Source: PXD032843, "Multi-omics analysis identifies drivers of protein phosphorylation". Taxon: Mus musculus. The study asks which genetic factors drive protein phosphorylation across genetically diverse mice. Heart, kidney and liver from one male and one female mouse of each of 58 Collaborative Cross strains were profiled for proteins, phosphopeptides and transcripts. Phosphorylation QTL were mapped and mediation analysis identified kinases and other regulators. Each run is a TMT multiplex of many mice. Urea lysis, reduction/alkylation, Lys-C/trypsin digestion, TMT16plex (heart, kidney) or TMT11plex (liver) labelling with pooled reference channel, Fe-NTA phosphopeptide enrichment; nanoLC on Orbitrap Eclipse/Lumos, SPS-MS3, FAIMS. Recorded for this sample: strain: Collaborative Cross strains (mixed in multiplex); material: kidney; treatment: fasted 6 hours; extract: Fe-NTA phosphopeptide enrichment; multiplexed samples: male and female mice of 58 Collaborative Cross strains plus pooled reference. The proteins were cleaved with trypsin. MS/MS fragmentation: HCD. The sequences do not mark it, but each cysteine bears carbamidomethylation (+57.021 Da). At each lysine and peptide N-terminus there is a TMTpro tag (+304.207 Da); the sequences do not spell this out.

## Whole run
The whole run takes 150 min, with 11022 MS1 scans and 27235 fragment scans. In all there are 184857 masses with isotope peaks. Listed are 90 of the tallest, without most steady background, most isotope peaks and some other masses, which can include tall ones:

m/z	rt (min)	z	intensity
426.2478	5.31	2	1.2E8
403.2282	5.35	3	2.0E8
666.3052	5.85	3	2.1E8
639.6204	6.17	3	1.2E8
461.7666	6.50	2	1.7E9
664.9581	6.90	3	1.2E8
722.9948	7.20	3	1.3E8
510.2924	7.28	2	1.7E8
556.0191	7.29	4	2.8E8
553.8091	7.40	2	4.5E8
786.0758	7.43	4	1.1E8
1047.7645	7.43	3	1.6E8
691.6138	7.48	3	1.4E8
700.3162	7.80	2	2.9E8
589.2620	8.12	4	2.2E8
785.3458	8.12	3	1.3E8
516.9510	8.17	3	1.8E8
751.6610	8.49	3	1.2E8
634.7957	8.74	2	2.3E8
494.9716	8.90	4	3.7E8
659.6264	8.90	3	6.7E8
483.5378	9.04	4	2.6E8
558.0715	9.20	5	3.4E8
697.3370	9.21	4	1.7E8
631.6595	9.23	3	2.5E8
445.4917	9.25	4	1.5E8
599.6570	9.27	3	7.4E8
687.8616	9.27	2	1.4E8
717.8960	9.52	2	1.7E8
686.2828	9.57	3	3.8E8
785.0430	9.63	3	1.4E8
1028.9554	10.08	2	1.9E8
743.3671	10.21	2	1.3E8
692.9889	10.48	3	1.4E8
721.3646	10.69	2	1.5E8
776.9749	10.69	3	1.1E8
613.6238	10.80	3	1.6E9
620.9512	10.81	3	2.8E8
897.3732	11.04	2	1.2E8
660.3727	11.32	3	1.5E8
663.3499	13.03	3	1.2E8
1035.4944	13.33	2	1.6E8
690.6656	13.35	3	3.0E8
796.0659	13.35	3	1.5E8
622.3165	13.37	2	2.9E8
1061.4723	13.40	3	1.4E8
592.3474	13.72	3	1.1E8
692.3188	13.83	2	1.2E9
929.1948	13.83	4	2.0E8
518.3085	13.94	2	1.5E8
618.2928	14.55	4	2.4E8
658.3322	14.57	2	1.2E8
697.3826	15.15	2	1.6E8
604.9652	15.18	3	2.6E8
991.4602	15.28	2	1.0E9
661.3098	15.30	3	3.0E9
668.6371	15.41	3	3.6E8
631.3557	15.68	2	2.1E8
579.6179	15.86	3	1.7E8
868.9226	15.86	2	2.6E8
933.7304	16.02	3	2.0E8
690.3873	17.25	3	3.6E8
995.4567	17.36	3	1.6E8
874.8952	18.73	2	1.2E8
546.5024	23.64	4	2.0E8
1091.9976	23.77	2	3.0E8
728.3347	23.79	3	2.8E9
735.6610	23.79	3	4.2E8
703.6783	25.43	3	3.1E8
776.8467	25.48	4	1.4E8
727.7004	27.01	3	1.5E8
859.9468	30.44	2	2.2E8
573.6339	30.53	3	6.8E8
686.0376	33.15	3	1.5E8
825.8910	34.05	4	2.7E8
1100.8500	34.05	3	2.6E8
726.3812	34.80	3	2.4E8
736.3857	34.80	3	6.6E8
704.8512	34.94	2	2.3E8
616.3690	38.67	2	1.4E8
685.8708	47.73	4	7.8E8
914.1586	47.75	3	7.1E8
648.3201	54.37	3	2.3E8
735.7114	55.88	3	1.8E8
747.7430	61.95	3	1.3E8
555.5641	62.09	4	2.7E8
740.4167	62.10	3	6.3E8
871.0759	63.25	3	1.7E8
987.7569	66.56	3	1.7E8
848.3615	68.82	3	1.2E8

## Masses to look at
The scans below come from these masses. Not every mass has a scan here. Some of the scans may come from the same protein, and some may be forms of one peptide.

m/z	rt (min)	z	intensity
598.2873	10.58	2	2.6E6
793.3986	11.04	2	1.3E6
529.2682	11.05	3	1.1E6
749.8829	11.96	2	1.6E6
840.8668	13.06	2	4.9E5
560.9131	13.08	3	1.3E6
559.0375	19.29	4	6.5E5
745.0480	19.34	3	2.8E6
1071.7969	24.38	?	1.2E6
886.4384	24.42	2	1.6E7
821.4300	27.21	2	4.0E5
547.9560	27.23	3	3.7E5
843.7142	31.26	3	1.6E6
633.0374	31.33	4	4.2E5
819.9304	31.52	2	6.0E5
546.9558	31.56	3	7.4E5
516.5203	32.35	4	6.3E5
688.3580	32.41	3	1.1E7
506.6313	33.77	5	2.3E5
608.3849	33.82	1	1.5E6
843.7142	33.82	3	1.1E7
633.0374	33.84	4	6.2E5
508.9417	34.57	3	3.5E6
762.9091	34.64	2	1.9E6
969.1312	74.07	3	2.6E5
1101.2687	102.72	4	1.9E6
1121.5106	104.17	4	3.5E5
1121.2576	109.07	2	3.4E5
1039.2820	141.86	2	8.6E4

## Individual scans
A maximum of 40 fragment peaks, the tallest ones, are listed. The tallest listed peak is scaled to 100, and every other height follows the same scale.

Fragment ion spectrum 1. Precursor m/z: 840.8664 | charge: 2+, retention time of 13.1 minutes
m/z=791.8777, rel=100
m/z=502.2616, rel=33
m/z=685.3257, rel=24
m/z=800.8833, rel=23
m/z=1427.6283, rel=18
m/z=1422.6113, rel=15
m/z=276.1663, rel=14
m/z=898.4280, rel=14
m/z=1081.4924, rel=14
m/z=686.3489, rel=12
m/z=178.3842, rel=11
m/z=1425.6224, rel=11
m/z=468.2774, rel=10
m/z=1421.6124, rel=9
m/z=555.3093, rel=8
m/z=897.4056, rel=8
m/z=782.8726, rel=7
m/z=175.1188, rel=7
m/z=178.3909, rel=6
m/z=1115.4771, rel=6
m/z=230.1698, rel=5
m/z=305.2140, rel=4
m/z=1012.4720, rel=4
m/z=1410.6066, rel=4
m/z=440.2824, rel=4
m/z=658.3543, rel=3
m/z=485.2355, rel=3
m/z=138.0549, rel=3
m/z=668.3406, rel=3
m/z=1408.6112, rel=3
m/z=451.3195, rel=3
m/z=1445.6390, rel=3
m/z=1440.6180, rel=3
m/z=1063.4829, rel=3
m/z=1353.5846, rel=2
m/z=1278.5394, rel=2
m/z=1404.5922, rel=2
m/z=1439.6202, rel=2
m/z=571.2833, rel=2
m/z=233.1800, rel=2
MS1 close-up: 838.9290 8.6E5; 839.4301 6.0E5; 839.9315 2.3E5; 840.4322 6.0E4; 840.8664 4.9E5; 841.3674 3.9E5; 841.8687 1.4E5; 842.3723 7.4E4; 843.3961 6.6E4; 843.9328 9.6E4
Best hit: YSMPDNS(+79.97)PETR
Confidence: very strong, 99%
Could also be: none in contention
Protein: Tensin-1 (Tns1, E9Q0S6)
Peaks accounted for:
ion	m/z
y1	175.12
y2	276.17
whole tag	305.21
a1	440.28
b1	468.28
y4-NH3	485.24
y4	502.26
b2	555.31
y5-H3PO4	571.28
a3	658.35
b3-H2O	668.34
y6-H3PO4	685.33
b3	686.35
p-H3PO4++	791.88
y8-H3PO4	897.41
b5	898.43
b6	1012.47
b7-H3PO4	1081.49
y10-H3PO4	1115.48

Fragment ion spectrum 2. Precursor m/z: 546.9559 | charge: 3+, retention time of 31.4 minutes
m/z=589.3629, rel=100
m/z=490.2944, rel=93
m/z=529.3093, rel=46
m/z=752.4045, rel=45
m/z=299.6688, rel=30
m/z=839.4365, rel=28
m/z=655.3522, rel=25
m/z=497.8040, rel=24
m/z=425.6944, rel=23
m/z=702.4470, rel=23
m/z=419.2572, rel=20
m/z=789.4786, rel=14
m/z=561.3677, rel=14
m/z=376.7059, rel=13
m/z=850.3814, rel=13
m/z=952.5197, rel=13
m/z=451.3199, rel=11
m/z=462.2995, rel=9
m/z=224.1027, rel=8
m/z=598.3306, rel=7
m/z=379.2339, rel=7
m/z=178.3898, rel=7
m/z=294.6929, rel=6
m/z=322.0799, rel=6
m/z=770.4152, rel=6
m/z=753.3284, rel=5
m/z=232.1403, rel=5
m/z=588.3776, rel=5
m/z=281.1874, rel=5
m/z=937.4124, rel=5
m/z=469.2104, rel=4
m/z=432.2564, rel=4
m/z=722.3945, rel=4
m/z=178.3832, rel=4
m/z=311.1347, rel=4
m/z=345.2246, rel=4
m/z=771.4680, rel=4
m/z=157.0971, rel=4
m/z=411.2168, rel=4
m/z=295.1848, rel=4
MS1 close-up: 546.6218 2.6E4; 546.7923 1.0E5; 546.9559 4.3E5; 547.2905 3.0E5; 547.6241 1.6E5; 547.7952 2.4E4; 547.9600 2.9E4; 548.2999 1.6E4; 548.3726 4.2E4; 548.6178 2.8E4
Best hit: NAVISPGS(+79.97)PSLGR
Confidence: very strong, 99%
Could also be: none in contention
Protein: Tensin-1 (Tns1, E9Q0S6)
Peaks accounted for:
ion	m/z
y2	232.14
y6-H3PO4++	299.67
int(PGS(+79.97))	322.08
y3	345.22
y8-H3PO4++	376.71
b1	419.26
y8++	425.69
y4	432.26
a2	462.30
y9++	469.21
b2	490.29
y5	529.31
a3	561.37
b3	589.36
y6-H3PO4	598.33
y7-H3PO4	655.35
b4	702.45
y8-H3PO4	752.40
y7	753.33
b5-H2O	771.47
b5	789.48
y9-H3PO4	839.44
y8	850.38
y9	937.41
y10-H3PO4	952.52

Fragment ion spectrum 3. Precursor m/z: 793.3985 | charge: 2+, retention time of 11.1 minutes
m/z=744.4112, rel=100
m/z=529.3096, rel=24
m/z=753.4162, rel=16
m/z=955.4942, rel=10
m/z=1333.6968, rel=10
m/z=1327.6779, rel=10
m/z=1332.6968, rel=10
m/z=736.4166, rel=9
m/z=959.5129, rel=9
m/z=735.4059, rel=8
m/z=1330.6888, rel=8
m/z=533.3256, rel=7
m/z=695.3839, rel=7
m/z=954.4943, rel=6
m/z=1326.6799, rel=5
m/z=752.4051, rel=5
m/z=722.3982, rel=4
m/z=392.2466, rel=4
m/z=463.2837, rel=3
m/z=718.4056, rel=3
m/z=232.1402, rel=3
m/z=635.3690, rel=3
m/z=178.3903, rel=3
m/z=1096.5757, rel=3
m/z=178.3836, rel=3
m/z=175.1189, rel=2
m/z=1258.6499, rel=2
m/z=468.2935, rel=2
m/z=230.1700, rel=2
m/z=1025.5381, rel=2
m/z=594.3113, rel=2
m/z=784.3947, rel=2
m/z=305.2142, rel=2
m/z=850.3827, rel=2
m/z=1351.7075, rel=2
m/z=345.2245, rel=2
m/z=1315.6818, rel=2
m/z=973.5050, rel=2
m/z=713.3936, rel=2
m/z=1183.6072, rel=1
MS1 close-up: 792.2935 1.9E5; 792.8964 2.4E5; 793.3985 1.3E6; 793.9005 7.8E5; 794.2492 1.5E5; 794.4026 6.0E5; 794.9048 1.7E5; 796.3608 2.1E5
Best hit: SAATTPGS(+79.97)PSLGR
Confidence: very strong, 99%
Could also be: none in contention
Protein: Tensin-1 (Tns1, E9Q0S6)
Peaks accounted for:
ion	m/z
y1	175.12
y2	232.14
whole tag	305.21
y3	345.22
b1	392.25
b2	463.28
y5	529.31
b4	635.37
b5-H2O	718.41
b5	736.42
p-H3PO4++	744.41
y8-H3PO4	752.41
p-H2O++	784.39
y8	850.38
y10-H3PO4	954.49
b8-H3PO4	959.51
y11-H3PO4	1025.54
y12-H3PO4	1096.58

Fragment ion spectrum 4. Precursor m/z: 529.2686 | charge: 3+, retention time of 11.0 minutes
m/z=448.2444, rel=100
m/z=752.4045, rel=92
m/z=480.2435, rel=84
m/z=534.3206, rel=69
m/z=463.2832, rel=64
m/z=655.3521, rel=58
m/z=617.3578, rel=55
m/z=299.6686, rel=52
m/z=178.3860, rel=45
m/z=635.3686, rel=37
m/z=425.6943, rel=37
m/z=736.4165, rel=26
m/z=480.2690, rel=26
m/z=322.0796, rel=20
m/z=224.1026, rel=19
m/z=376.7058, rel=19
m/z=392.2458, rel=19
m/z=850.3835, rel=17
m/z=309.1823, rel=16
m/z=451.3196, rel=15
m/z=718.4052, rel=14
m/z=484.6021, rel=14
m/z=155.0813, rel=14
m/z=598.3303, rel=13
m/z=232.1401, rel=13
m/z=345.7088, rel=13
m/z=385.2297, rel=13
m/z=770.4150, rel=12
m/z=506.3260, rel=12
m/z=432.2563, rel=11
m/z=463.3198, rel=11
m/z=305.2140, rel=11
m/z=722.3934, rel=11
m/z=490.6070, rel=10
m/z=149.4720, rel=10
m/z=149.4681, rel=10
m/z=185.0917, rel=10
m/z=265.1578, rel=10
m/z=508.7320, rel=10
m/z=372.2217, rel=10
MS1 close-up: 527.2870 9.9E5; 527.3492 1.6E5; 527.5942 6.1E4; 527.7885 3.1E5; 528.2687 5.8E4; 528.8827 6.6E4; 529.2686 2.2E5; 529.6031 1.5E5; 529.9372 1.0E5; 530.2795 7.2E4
The same neutral mass as scan 3, at another charge and at about the same time. Recurring here: that scan's b1, b2, b4, b5, y2 and y8.
Best hit: SAATTPGS(+79.97)PSLGR
Confidence: strong, 95%
Could also be: none in contention
Protein: Tensin-1 (Tns1, E9Q0S6)
Peaks accounted for:
ion	m/z
int(PG)	155.08
int(PS)	185.09
y2	232.14
y5++	265.16
y6-H3PO4++	299.67
whole tag	305.21
int(PGS(+79.97))	322.08
y8-H3PO4++	376.71
b1	392.25
y8++	425.69
y4	432.26
b2	463.28
a3	506.33
b3	534.32
y6-H3PO4	598.33
b4-H2O	617.36
b4	635.37
y7-H3PO4	655.35
b5-H2O	718.41
b5	736.42
y8-H3PO4	752.40
y8	850.38

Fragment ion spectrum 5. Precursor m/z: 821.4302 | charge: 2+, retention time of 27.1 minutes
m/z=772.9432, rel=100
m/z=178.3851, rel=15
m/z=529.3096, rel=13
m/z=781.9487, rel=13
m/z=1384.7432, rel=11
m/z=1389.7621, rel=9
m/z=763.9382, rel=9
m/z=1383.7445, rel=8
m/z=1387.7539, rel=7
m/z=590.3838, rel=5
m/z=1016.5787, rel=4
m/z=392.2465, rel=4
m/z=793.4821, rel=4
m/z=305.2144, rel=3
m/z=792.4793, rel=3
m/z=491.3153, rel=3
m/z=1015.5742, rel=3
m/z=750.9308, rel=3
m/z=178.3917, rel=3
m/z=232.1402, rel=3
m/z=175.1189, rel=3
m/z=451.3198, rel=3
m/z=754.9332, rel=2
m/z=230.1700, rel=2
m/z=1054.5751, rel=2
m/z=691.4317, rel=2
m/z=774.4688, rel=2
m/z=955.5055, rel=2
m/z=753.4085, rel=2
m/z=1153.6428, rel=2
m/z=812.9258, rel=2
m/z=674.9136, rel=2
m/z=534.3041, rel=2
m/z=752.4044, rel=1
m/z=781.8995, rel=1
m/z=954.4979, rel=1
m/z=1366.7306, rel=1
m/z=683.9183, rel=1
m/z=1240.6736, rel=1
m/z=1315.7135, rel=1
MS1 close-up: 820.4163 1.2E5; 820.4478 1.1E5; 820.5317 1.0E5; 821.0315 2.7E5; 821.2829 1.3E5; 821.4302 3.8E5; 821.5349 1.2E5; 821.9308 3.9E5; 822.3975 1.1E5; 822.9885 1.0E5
Best hit: SVVTTPGS(+79.97)PSLGR
Confidence: strong, 95%
Could also be: none in contention
Protein: Tensin-1 (Tns1, E9Q0S6)
Peaks accounted for:
ion	m/z
y1	175.12
y2	232.14
whole tag	305.21
b1	392.25
b2	491.32
y5	529.31
b3	590.38
b4	691.43
y8-H3PO4	752.40
b5-H2O	774.47
b5	792.48
b5 iso1	793.48
y10-H3PO4	954.50
b8-H3PO4	1015.57
b8-H3PO4 iso1	1016.58

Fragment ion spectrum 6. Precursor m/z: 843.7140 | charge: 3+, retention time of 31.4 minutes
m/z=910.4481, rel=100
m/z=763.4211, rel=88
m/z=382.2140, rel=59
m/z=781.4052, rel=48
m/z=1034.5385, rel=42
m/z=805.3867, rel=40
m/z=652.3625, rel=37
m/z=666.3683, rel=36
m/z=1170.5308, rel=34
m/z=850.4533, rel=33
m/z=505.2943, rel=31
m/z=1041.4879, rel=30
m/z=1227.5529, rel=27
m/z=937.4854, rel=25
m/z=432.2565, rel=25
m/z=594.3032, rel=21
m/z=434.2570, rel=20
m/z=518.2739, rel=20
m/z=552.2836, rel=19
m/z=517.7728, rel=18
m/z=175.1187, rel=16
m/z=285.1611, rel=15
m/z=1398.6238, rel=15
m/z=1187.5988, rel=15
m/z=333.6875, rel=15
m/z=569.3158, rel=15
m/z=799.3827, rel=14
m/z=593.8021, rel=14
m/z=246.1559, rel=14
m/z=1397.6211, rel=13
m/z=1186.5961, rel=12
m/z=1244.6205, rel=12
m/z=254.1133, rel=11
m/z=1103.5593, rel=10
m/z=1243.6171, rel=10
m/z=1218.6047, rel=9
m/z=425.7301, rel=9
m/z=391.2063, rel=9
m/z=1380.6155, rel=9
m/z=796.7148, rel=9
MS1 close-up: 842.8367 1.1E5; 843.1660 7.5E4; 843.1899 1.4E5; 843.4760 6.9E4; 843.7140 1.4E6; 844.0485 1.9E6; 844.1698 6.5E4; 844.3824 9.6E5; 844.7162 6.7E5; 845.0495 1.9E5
Best hit: EAFEEMEGTS(+79.97)PSSPPHSVAR
Confidence: very strong, 99%
Could also be: none in contention
Protein: Tensin-1 (Tns1, E9Q0S6)
Peaks accounted for:
ion	m/z
y1	175.12
y2	246.16
y5++	285.16
y6++	333.69
y7++	382.21
y8++	425.73
y4	432.26
b1	434.26
b2	505.29
y10++	517.77
int(PPHSV)	518.27
y5-NH3	552.28
y5	569.32
b3	652.36
y6	666.37
y7	763.42
b4	781.41
y8	850.45
b5	910.45
y9	937.49
y10	1034.54
b6	1041.49
y11-H3PO4	1103.56
b7	1170.53
b8	1227.55
b10-H3PO4	1397.62
b10-H3PO4 iso1	1398.62

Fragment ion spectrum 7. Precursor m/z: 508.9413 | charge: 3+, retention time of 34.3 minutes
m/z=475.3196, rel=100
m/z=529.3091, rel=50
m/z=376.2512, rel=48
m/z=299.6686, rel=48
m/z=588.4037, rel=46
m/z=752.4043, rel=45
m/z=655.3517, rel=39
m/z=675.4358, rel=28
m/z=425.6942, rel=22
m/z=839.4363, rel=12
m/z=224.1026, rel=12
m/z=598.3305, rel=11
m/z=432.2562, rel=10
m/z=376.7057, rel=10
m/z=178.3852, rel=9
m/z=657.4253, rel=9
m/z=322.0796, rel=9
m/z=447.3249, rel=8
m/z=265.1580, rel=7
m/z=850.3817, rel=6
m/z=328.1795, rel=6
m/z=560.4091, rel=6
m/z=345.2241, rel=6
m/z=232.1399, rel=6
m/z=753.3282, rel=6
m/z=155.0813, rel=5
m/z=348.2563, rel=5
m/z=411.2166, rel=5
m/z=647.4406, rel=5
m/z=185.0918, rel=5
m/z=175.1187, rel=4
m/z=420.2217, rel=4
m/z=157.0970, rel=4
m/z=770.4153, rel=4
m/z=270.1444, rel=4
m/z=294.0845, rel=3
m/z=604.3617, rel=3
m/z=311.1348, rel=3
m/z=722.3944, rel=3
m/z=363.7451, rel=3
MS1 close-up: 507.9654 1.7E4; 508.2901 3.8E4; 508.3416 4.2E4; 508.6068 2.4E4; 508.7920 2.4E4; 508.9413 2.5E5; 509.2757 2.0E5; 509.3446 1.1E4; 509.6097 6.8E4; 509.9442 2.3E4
Against scan 2, this peptide measures about 114.04 Da lighter. Shared peaks include that scan's y2, y3, y4, y5, y7, y8 and y8++. Shifted by that mass: that scan's b2 to 376.25 (b1 here), b3 to 475.32 (b2 here), b4 to 588.40 (b3 here), b5 to 675.44 (b4 here).
Best hit: AVISPGS(+79.97)PSLGR
Confidence: very strong, 99%
Could also be: none in contention
Protein: Tensin-1 (Tns1, E9Q0S6)
Peaks accounted for:
ion	m/z
int(PG)	155.08
int(SP-CO)	157.10
y1	175.12
int(SP)	185.09
y2	232.14
y5++	265.16
y6-H3PO4++	299.67
int(PGS(+79.97))	322.08
y7-H3PO4++	328.18
y3	345.22
a1	348.26
b1	376.25
y8-H3PO4++	376.71
y9-H3PO4++	420.22
y8++	425.69
y4	432.26
a2	447.32
b2	475.32
y5	529.31
a3	560.41
b3	588.40
y6-H3PO4	598.33
a4	647.44
y7-H3PO4	655.35
b4-H2O	657.43
b4	675.44
y8-H3PO4	752.40
y7	753.33
y9-H3PO4	839.44
y8	850.38

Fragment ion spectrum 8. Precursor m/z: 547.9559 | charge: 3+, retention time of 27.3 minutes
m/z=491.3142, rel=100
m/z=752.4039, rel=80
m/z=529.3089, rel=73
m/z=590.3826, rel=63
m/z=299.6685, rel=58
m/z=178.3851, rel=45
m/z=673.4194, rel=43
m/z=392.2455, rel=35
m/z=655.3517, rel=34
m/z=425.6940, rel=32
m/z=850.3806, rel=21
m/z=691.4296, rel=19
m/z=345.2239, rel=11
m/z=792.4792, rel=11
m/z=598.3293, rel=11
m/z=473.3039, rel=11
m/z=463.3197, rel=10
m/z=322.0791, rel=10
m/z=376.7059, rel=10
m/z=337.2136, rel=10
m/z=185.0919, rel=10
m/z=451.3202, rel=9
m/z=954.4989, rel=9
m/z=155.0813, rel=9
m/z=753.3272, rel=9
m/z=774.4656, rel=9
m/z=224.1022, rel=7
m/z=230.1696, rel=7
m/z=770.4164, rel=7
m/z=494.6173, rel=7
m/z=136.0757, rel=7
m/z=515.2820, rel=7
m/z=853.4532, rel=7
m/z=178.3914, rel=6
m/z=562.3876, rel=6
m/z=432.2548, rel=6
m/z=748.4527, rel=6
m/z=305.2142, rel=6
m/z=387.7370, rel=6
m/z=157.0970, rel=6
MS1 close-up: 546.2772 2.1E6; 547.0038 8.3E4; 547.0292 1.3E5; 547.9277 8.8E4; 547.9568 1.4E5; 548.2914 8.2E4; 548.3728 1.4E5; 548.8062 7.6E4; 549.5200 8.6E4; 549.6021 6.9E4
Same neutral mass as scan 5, in a different charge state and at about the same time. Shared peaks include scan 5's b1, b2, b3, b4, b5 and y5.
Best hit: SVVTTPGS(+79.97)PSLGR
Confidence: very strong, 99%
Could also be: none in contention
Protein: Tensin-1 (Tns1, E9Q0S6)
Peaks accounted for:
ion	m/z
int(PG)	155.08
int(PS-CO)	157.10
int(PS)	185.09
y6-H3PO4++	299.67
whole tag	305.21
int(PGS(+79.97))	322.08
y3	345.22
y8-H3PO4++	376.71
b1	392.25
y8++	425.69
y4	432.25
a2	463.32
b2-H2O	473.30
b2	491.31
y5	529.31
a3	562.39
b3	590.38
y6-H3PO4	598.33
y7-H3PO4	655.35
b4-H2O	673.42
b4	691.43
y8-H3PO4	752.40
y7	753.33
b5-H2O	774.47
b5	792.48
y8	850.38
y9-H3PO4	853.45
y10-H3PO4	954.50

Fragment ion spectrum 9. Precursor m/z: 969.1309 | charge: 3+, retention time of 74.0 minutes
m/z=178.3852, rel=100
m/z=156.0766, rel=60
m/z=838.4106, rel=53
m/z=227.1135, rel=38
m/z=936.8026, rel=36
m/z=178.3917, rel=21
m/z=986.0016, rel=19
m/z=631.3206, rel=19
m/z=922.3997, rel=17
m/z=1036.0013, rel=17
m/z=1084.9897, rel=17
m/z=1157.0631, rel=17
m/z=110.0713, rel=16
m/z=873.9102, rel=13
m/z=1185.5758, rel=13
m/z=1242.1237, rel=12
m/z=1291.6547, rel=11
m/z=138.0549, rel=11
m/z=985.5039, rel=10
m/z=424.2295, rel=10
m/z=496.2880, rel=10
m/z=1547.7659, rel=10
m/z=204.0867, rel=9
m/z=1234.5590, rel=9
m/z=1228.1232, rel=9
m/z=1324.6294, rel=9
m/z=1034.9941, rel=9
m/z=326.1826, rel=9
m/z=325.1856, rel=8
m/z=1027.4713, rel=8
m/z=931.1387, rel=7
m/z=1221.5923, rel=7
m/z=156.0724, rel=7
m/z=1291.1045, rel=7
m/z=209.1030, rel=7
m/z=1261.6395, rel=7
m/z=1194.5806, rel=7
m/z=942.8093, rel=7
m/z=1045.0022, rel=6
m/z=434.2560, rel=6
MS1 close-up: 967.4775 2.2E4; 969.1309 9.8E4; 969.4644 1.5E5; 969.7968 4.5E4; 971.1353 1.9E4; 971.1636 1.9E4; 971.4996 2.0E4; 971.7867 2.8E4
Best hit: ETTSDPSRT(+79.97)PEEEPLNLEGLVAH
Confidence: weak, 60%
Could also be: ETTSDPS(+79.97)RTPEEEPLNLEGLVAH [very weak, 25%]
Positional isomers that this scan does not fully resolve.
Protein: Tensin-1 (Tns1, E9Q0S6)
Peaks accounted for (first sequence):
ion	m/z
immonium H	110.07
y1	156.08
y2-H2O	209.10
y2	227.11
int(PLN)	325.19
y3	326.18
b1	434.26
y5	496.29
b9-H3PO4++	631.32
b5	838.41
b13++	922.40
y18-H3PO4++	985.50
y18-H3PO4++ iso1	986.00
b15++	1027.47
b9-H3PO4	1261.64

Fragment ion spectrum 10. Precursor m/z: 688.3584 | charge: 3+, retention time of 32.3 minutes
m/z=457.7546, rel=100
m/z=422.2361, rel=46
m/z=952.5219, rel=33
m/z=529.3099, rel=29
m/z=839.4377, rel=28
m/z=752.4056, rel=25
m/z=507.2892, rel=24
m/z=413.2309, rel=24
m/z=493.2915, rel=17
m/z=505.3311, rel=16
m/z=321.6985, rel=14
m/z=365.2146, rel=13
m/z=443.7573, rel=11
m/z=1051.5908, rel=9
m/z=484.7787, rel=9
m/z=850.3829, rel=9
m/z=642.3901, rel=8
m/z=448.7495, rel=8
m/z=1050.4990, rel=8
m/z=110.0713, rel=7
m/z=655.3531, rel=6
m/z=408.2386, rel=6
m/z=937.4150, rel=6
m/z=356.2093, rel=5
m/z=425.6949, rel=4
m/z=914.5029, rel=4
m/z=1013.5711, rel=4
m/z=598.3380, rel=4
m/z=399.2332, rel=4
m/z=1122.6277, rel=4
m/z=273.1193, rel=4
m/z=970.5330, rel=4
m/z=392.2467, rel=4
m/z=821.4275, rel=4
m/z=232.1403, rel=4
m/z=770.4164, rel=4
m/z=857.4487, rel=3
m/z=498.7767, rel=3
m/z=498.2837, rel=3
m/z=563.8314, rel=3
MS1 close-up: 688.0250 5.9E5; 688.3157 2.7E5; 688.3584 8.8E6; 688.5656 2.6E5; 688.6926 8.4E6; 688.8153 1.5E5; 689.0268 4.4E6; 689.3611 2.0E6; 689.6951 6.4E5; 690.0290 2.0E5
Relative to scan 2, the neutral mass is about 424.21 Da heavier. Recurring here: scan 2's y2, y5, y8, y8++ and y9. Moved by the same mass: that scan's b2 to 914.50 (b6 here), b3 to 1013.57 (b7 here).
Best hit: SLHSNAVISPGS(+79.97)PSLGR
Confidence: very strong, 98%
Could also be: none in contention
Protein: Tensin-1 (Tns1, E9Q0S6)
Peaks accounted for:
ion	m/z
immonium H	110.07
y2	232.14
int(SNA)	273.12
b3++	321.70
b4-H2O++	356.21
b4++	365.21
b1	392.25
b5-H2O++	413.23
b5++	422.24
y8++	425.69
b6-H2O++	448.75
b6++	457.75
b7-H2O++	498.28
b7-NH3++	498.78
b2	505.33
b7++	507.29
y5	529.31
b8++	563.83
b3	642.39
y7-H3PO4	655.35
y8-H3PO4	752.41
y9-H3PO4	839.44
y8	850.38
b6	914.50
y9	937.42
y10-H3PO4	952.52
b7	1013.57
y10	1050.50
y11-H3PO4	1051.59
y12-H3PO4	1122.63

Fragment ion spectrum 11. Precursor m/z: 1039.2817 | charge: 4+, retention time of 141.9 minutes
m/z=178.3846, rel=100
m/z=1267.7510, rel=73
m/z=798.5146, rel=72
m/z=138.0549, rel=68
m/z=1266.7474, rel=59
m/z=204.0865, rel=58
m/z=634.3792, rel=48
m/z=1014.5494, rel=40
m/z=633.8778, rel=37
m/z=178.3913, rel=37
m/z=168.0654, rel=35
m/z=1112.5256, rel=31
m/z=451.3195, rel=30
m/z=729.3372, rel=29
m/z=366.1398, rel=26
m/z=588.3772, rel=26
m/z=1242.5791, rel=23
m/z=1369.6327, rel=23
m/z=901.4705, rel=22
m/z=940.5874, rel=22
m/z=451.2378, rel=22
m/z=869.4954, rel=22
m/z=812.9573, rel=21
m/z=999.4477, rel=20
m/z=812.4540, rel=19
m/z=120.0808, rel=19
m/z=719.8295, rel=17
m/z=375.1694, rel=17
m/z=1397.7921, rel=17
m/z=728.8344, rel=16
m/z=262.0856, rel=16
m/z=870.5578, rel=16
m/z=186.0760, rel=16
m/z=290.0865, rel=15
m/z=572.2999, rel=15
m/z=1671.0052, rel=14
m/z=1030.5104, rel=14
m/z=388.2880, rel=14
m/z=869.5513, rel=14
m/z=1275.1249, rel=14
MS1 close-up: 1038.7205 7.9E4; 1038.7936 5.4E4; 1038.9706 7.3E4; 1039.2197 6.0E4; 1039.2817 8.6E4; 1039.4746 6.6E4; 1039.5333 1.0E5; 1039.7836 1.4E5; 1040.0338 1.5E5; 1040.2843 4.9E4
Best hit: AAS(+79.97)QQEIEQSIETLNMLM(+15.99)LDLEPASAAAPLHK
Confidence: weak, 50%
Could also be: AAS(+79.97)QQEIEQSIETLNM(+15.99)LMLDLEPASAAAPLHK [weak, 40%]
Positional isomers that this scan does not fully resolve.
Protein: Tensin-1 (Tns1, E9Q0S6)
Peaks accounted for (first sequence):
ion	m/z
y1	451.32
y2	588.38
y10++	633.88
y10++ iso1	634.38
y4	798.51
y13++	812.45
y13++ iso1	812.96
y5	869.55
y5 iso1	870.56
b6-H3PO4	901.47
y6	940.59
b6	999.45
b7-H3PO4	1014.55
b7	1112.53
y10	1266.75
y10 iso1	1267.75
b9	1369.63

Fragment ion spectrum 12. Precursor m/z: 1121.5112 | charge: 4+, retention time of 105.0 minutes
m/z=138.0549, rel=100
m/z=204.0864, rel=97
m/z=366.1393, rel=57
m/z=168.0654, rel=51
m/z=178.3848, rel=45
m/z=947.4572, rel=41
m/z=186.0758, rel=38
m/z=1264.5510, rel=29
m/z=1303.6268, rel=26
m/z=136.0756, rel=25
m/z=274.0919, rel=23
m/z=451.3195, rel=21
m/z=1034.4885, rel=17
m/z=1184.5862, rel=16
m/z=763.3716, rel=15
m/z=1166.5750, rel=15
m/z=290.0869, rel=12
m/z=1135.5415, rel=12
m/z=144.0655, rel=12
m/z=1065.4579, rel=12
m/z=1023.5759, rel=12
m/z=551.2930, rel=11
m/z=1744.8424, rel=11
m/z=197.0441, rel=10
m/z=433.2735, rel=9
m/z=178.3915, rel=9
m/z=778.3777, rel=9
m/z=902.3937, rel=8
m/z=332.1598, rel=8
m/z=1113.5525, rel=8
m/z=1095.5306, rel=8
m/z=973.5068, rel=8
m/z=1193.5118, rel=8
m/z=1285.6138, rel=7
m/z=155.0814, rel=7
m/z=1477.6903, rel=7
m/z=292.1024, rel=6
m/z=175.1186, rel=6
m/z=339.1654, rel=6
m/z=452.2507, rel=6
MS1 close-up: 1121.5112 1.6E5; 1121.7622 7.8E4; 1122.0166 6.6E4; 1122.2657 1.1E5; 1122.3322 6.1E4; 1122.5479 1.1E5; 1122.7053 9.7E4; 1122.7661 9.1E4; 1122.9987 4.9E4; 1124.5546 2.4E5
Best hit: QS(+79.97)SASGYQAPSTPSFPVS(+79.97)PAYYPGLSSPATSPSPDSAAFR selected as M+1
Confidence: very weak, 15%
Could also be: QSS(+79.97)ASGYQAPSTPSFPVS(+79.97)PAYYPGLSSPATSPSPDSAAFR selected as M+1 [very weak, 15%]; QSSAS(+79.97)GYQAPSTPSFPVS(+79.97)PAYYPGLSSPATSPSPDSAAFR selected as M+1 [very weak, 10%]; QS(+79.97)SASGYQAPST(+79.97)PSFPVSPAYYPGLSSPATSPSPDSAAFR selected as M+1 [very weak, 10%]; another sequence or form [weak, 50%]
Positional isomers that this scan does not fully resolve.
Protein: Tensin-1 (Tns1, E9Q0S6), if the peptide is right
Peaks accounted for (first sequence):
ion	m/z
immonium Y	136.08
y1	175.12
int(PSF)	332.16
b1	433.27
y5	551.29
y7	763.37
b6	902.39
y9	947.46
y10	1034.49
b7	1065.46
b8-H3PO4	1095.53
y11	1135.54
b9-H3PO4	1166.58
b8	1193.51
b9	1264.55
y13-H2O	1285.61
y13	1303.63
y15	1477.69
y18	1744.84

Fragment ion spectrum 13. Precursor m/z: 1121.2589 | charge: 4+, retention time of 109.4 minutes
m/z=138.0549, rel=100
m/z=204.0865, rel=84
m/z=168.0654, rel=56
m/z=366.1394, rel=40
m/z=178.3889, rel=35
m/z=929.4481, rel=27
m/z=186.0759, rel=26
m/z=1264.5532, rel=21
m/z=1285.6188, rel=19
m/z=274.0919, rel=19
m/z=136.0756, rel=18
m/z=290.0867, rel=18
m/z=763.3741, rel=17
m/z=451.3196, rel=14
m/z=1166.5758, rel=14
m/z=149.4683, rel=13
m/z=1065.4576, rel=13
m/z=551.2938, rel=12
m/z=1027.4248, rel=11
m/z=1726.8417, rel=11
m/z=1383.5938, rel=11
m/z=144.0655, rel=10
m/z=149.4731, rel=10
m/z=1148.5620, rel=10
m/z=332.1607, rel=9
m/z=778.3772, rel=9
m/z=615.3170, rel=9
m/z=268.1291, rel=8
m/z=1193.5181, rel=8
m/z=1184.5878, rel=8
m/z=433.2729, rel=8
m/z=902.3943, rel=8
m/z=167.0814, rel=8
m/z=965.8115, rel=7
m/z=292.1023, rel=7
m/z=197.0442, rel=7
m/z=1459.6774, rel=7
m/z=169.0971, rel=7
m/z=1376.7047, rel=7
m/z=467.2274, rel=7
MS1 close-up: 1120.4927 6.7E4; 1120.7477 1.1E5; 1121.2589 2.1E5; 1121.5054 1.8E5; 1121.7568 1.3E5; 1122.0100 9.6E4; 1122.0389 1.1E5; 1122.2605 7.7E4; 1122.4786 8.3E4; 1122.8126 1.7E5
Best hit: QS(+79.97)SASGYQAPSTPSFPVSPAYYPGLSSPATSPS(+79.97)PDSAAFR
Confidence: very weak, 30%
Could also be: QSS(+79.97)ASGYQAPSTPSFPVSPAYYPGLSSPATSPS(+79.97)PDSAAFR [very weak, 25%]; QSSAS(+79.97)GYQAPSTPSFPVSPAYYPGLSSPATSPS(+79.97)PDSAAFR [very weak, 15%]; QSSASGY(+79.97)QAPSTPSFPVSPAYYPGLSSPATSPS(+79.97)PDSAAFR [very weak, 15%]; another sequence or form [very weak, 15%]
Positional isomers that this scan does not fully resolve.
Protein: Tensin-1 (Tns1, E9Q0S6)
Peaks accounted for (first sequence):
ion	m/z
immonium Y	136.08
int(PSF)	332.16
b1	433.27
y5	551.29
int(PSFPVS)	615.32
y7	763.37
b6	902.39
y9-H3PO4	929.45
y9	1027.42
b7	1065.46
b9-H3PO4	1166.58
b8	1193.52
b9	1264.55
y13-H3PO4	1285.62
y13	1383.59
y15-H3PO4	1459.68
y18-H3PO4	1726.84

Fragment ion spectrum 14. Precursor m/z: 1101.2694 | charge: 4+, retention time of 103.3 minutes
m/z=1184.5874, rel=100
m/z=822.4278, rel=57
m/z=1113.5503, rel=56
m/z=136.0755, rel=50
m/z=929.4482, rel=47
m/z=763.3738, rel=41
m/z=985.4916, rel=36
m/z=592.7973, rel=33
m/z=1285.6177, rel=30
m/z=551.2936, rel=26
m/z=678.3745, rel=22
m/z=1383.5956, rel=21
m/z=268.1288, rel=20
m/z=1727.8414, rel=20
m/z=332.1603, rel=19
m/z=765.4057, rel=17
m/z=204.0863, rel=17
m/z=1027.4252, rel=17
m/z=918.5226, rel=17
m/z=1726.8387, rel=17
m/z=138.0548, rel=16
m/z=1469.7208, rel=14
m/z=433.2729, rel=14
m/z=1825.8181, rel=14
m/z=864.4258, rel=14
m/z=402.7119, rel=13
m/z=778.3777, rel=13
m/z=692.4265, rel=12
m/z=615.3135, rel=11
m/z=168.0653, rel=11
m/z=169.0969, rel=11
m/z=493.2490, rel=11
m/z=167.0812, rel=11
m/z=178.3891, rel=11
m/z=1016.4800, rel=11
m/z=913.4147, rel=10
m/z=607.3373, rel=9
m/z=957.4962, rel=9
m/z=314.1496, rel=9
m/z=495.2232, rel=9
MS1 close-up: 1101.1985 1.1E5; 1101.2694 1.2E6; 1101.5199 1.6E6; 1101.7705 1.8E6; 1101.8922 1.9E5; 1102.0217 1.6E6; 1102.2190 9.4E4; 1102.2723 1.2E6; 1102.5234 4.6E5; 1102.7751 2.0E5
Best hit: QSSASGYQAPSTPSFPVSPAYYPGLSSPATSPS(+79.97)PDSAAFR
Confidence: strong, 90%
Could also be: none in contention
Protein: Tensin-1 (Tns1, E9Q0S6)
Peaks accounted for:
ion	m/z
immonium Y	136.08
int(AP)	169.10
int(PSF-H2O)	314.15
int(PSF)	332.16
b1	433.27
int(PAYY)	495.22
y5	551.29
b3	607.34
int(PSFPVS)	615.31
b4	678.37
y7	763.37
b5	765.41
b6	822.43
y9-H3PO4	929.45
a7	957.50
b7	985.49
y10-H3PO4	1016.48
y9	1027.43
b8	1113.55
b9	1184.59
y13-H3PO4	1285.62
y13	1383.60
b12	1469.72
y18-H3PO4	1726.84
y18-H3PO4 iso1	1727.84

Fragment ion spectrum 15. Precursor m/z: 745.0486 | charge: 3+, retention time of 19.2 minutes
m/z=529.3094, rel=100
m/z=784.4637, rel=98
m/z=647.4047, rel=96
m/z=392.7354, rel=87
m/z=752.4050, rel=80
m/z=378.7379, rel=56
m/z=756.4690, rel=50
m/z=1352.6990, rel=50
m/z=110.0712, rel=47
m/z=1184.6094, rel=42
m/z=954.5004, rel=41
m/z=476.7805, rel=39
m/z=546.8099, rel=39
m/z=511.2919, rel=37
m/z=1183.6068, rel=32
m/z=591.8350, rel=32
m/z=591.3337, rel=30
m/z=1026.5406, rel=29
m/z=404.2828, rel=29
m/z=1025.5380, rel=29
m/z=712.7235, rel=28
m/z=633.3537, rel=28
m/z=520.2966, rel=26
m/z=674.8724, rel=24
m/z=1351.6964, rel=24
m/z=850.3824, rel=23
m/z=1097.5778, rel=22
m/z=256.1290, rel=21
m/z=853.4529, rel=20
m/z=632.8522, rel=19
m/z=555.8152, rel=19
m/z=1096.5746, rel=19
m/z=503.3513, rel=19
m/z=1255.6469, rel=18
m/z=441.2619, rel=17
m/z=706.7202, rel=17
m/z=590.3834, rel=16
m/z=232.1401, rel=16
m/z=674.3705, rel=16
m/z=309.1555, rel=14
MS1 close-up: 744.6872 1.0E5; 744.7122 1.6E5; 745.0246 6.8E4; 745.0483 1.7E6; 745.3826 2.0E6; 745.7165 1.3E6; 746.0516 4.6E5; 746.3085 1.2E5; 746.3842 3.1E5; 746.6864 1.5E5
Against scan 3, the neutral mass is about 647.34 Da heavier. The peaks in common include scan 3's y2, y5 and y8.
Best hit: VVSGHPASAATTPGS(+79.97)PSLGR
Confidence: strong, 95%
Could also be: none in contention
Protein: Tensin-1 (Tns1, E9Q0S6)
Peaks accounted for:
ion	m/z
immonium H	110.07
y2	232.14
int(PAS)	256.13
b5++	392.74
b1	404.28
b6++	441.26
b7++	476.78
b2	503.35
b8++	520.30
y5	529.31
b9-H2O++	546.81
b9++	555.82
b3	590.38
b10++	591.33
b10++ iso1	591.84
b11-H2O++	632.85
b11-H2O++ iso1	633.35
b4	647.40
y8-H3PO4	752.41
a5	756.47
b5	784.46
y8	850.38
y9-H3PO4	853.45
y10-H3PO4	954.50
y11-H3PO4	1025.54
y11-H3PO4 iso1	1026.54
y12-H3PO4	1096.57
y12-H3PO4 iso1	1097.58
y13-H3PO4	1183.61
y13-H3PO4 iso1	1184.61
y15-H3PO4	1351.70

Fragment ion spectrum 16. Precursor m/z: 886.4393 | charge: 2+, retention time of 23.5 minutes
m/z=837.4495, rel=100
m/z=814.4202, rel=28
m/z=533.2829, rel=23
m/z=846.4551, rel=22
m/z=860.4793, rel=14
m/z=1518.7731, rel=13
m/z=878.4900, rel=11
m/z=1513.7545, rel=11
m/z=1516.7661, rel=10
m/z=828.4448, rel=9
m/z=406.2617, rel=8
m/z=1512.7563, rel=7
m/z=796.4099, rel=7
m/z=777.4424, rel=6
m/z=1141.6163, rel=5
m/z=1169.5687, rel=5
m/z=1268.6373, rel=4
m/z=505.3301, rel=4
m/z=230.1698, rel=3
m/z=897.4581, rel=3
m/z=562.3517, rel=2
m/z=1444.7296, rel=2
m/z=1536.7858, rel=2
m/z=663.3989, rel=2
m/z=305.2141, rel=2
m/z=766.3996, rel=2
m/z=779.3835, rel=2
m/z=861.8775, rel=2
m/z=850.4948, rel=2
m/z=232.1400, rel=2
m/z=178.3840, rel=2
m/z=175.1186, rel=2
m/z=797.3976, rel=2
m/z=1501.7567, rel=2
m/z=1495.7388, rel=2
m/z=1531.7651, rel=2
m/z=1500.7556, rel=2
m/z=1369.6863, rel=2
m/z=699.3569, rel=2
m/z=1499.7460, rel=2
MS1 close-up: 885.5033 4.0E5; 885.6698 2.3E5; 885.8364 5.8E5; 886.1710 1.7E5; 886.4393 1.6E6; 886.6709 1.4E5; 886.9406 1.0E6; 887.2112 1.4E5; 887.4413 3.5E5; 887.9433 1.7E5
Best hit: TVGTNTPPS(+79.97)PGFGR
Confidence: moderate, 75%
Could also be: TVGTNT(+79.97)PPSPGFGR [very weak, 25%]
Positional isomers that this scan does not fully resolve.
Protein: Tensin-1 (Tns1, E9Q0S6)
Peaks accounted for (first sequence):
ion	m/z
y1	175.12
y2	232.14
whole tag	305.21
b1	406.26
b2	505.33
y5	533.28
b3	562.35
b4	663.40
y7-H3PO4	699.36
b5	777.44
y8-H3PO4	796.41
p-H3PO4++	837.45
a6	850.49
b6-H2O	860.48
b6	878.49
y9-H3PO4	897.46
b9-H3PO4	1141.62
y12-H3PO4	1169.57
y13-H3PO4	1268.64

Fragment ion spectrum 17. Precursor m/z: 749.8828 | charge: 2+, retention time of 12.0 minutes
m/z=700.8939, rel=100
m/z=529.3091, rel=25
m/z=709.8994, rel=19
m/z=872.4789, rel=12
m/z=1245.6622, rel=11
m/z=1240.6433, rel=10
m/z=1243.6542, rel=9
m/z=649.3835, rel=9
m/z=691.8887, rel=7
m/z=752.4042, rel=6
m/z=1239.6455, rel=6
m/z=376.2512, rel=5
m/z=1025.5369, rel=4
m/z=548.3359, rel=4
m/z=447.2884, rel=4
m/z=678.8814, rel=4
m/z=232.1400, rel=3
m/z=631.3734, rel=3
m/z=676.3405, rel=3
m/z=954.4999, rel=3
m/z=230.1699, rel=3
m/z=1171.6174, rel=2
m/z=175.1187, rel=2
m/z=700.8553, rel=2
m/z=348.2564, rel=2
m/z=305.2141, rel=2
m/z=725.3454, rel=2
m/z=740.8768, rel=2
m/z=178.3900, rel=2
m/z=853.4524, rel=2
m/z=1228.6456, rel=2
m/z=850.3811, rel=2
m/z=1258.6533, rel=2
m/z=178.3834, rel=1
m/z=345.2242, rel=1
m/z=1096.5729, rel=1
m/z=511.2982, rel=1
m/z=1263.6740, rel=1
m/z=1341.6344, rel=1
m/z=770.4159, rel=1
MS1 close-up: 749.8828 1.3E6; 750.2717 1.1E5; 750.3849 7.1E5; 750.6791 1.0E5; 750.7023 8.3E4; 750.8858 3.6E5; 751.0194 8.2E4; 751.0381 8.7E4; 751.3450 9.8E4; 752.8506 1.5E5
Against scan 3, this peptide measures about 87.03 Da lighter. The peaks in common include that scan's y1, y2, y3, y5 and y8. Moved by the same mass: that scan's b2 to 376.25 (b1 here), b4 to 548.34 (b3 here), b5 to 649.38 (b4 here).
Best hit: AATTPGS(+79.97)PSLGR
Confidence: very strong, 98%
Could also be: none in contention
Protein: Tensin-1 (Tns1, E9Q0S6)
Peaks accounted for:
ion	m/z
y1	175.12
y2	232.14
whole tag	305.21
y3	345.22
a1	348.26
b1	376.25
b2	447.29
y5-H2O	511.30
y5	529.31
b3	548.34
b4-H2O	631.37
b4	649.38
p-H3PO4++	700.89
p-H2O++	740.88
y8-H3PO4	752.40
y8	850.38
y9-H3PO4	853.45
b7-H3PO4	872.48
y10-H3PO4	954.50
y11-H3PO4	1025.54

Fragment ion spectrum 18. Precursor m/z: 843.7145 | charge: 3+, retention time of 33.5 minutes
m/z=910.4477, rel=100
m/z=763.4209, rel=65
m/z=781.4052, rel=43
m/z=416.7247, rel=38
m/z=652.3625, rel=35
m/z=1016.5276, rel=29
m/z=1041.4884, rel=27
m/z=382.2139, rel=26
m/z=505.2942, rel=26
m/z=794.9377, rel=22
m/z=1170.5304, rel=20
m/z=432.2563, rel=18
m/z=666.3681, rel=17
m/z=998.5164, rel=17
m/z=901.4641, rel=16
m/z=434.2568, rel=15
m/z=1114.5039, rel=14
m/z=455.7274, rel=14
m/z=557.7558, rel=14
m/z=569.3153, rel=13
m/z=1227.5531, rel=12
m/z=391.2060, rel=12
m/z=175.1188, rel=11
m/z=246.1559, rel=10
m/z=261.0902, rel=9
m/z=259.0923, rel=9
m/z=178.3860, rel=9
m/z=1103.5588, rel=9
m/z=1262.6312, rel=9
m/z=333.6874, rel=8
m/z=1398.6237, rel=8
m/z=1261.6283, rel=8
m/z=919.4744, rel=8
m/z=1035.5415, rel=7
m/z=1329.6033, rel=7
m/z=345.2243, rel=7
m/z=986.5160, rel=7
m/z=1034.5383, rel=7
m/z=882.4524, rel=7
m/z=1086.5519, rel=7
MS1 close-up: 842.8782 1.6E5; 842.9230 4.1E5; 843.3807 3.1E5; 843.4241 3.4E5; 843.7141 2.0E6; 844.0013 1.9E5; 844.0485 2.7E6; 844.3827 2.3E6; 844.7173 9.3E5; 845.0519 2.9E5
The same precursor as scan 6, but 2 min later. A modification may sit on another residue here, which would move the fragments between the two sites. Recurring here: that scan's y1, y2, y4, y5, y6, y6++, y7 and y7++.
Best hit: EAFEEMEGTSPSS(+79.97)PPHSVAR
Confidence: strong, 95%
Could also be: none in contention
Protein: Tensin-1 (Tns1, E9Q0S6)
Peaks accounted for:
ion	m/z
y1	175.12
y2	246.16
int(EE)	259.09
int(EM)	261.09
y6++	333.69
y3	345.22
y7++	382.21
y8-H3PO4++	416.72
y4	432.26
b1	434.26
b2	505.29
y10++	557.76
y5	569.32
b3	652.36
y6	666.37
y7	763.42
b4	781.41
a5	882.45
b5	910.45
y9-H3PO4	919.47
y10-H3PO4	1016.53
b6	1041.49
y11-H3PO4	1103.56
y10	1114.50
b7	1170.53
b8	1227.55
y13-H3PO4	1261.63
y13-H3PO4 iso1	1262.63

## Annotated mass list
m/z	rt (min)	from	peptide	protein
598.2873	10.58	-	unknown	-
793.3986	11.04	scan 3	SAATTPGS(+79.97)PSLGR	Tns1
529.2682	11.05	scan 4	SAATTPGS(+79.97)PSLGR	Tns1
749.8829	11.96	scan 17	AATTPGS(+79.97)PSLGR	Tns1
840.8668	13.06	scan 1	YSMPDNS(+79.97)PETR	Tns1
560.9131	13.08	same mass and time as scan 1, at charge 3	YSMPDNS(+79.97)PETR	Tns1
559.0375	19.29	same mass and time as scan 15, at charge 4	VVSGHPASAATTPGS(+79.97)PSLGR	Tns1
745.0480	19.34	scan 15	VVSGHPASAATTPGS(+79.97)PSLGR	Tns1
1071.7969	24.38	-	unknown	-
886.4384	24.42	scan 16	TVGTNTPPS(+79.97)PGFGR (site uncertain)	Tns1
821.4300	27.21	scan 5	SVVTTPGS(+79.97)PSLGR	Tns1
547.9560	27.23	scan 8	SVVTTPGS(+79.97)PSLGR	Tns1
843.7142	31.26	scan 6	EAFEEMEGTS(+79.97)PSSPPHSVAR	Tns1
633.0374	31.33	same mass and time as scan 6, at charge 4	EAFEEMEGTS(+79.97)PSSPPHSVAR	Tns1
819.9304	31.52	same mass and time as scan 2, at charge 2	NAVISPGS(+79.97)PSLGR	Tns1
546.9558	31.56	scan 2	NAVISPGS(+79.97)PSLGR	Tns1
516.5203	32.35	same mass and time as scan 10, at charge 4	SLHSNAVISPGS(+79.97)PSLGR	Tns1
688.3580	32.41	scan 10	SLHSNAVISPGS(+79.97)PSLGR	Tns1
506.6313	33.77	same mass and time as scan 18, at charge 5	EAFEEMEGTSPSS(+79.97)PPHSVAR	Tns1
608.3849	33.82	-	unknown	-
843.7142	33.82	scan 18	EAFEEMEGTSPSS(+79.97)PPHSVAR	Tns1
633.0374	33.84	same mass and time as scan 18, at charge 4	EAFEEMEGTSPSS(+79.97)PPHSVAR	Tns1
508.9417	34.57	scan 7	AVISPGS(+79.97)PSLGR	Tns1
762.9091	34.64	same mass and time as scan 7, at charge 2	AVISPGS(+79.97)PSLGR	Tns1
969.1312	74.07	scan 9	ETTSDPSRT(+79.97)PEEEPLNLEGLVAH (site uncertain)	Tns1
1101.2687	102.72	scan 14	QSSASGYQAPSTPSFPVSPAYYPGLSSPATSPS(+79.97)PDSAAFR	Tns1
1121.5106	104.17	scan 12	QS(+79.97)SASGYQAPSTPSFPVS(+79.97)PAYYPGLSSPATSPSPDSAAFR selected as M+1 (only a guess)	Tns1, if the peptide is right
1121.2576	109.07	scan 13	QS(+79.97)SASGYQAPSTPSFPVSPAYYPGLSSPATSPS(+79.97)PDSAAFR (site uncertain)	Tns1
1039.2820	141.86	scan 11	AAS(+79.97)QQEIEQSIETLNMLM(+15.99)LDLEPASAAAPLHK (site uncertain)	Tns1

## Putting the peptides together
- Scans 1, 2, 3, 4, 5, 6, 7, 8, 9, 10, 11, 13, 14, 15, 16, 17 and 18: 13 peptides of Tensin-1 (Tns1, E9Q0S6). These scans cover residues 865-896, 1007-1029, 1106-1125, 1338-1351, 1383-1402, 1416-1428, 1440-1456, 1493-1532 and 1593-1603 of its 1888 residues. Scan 12 may belong here too.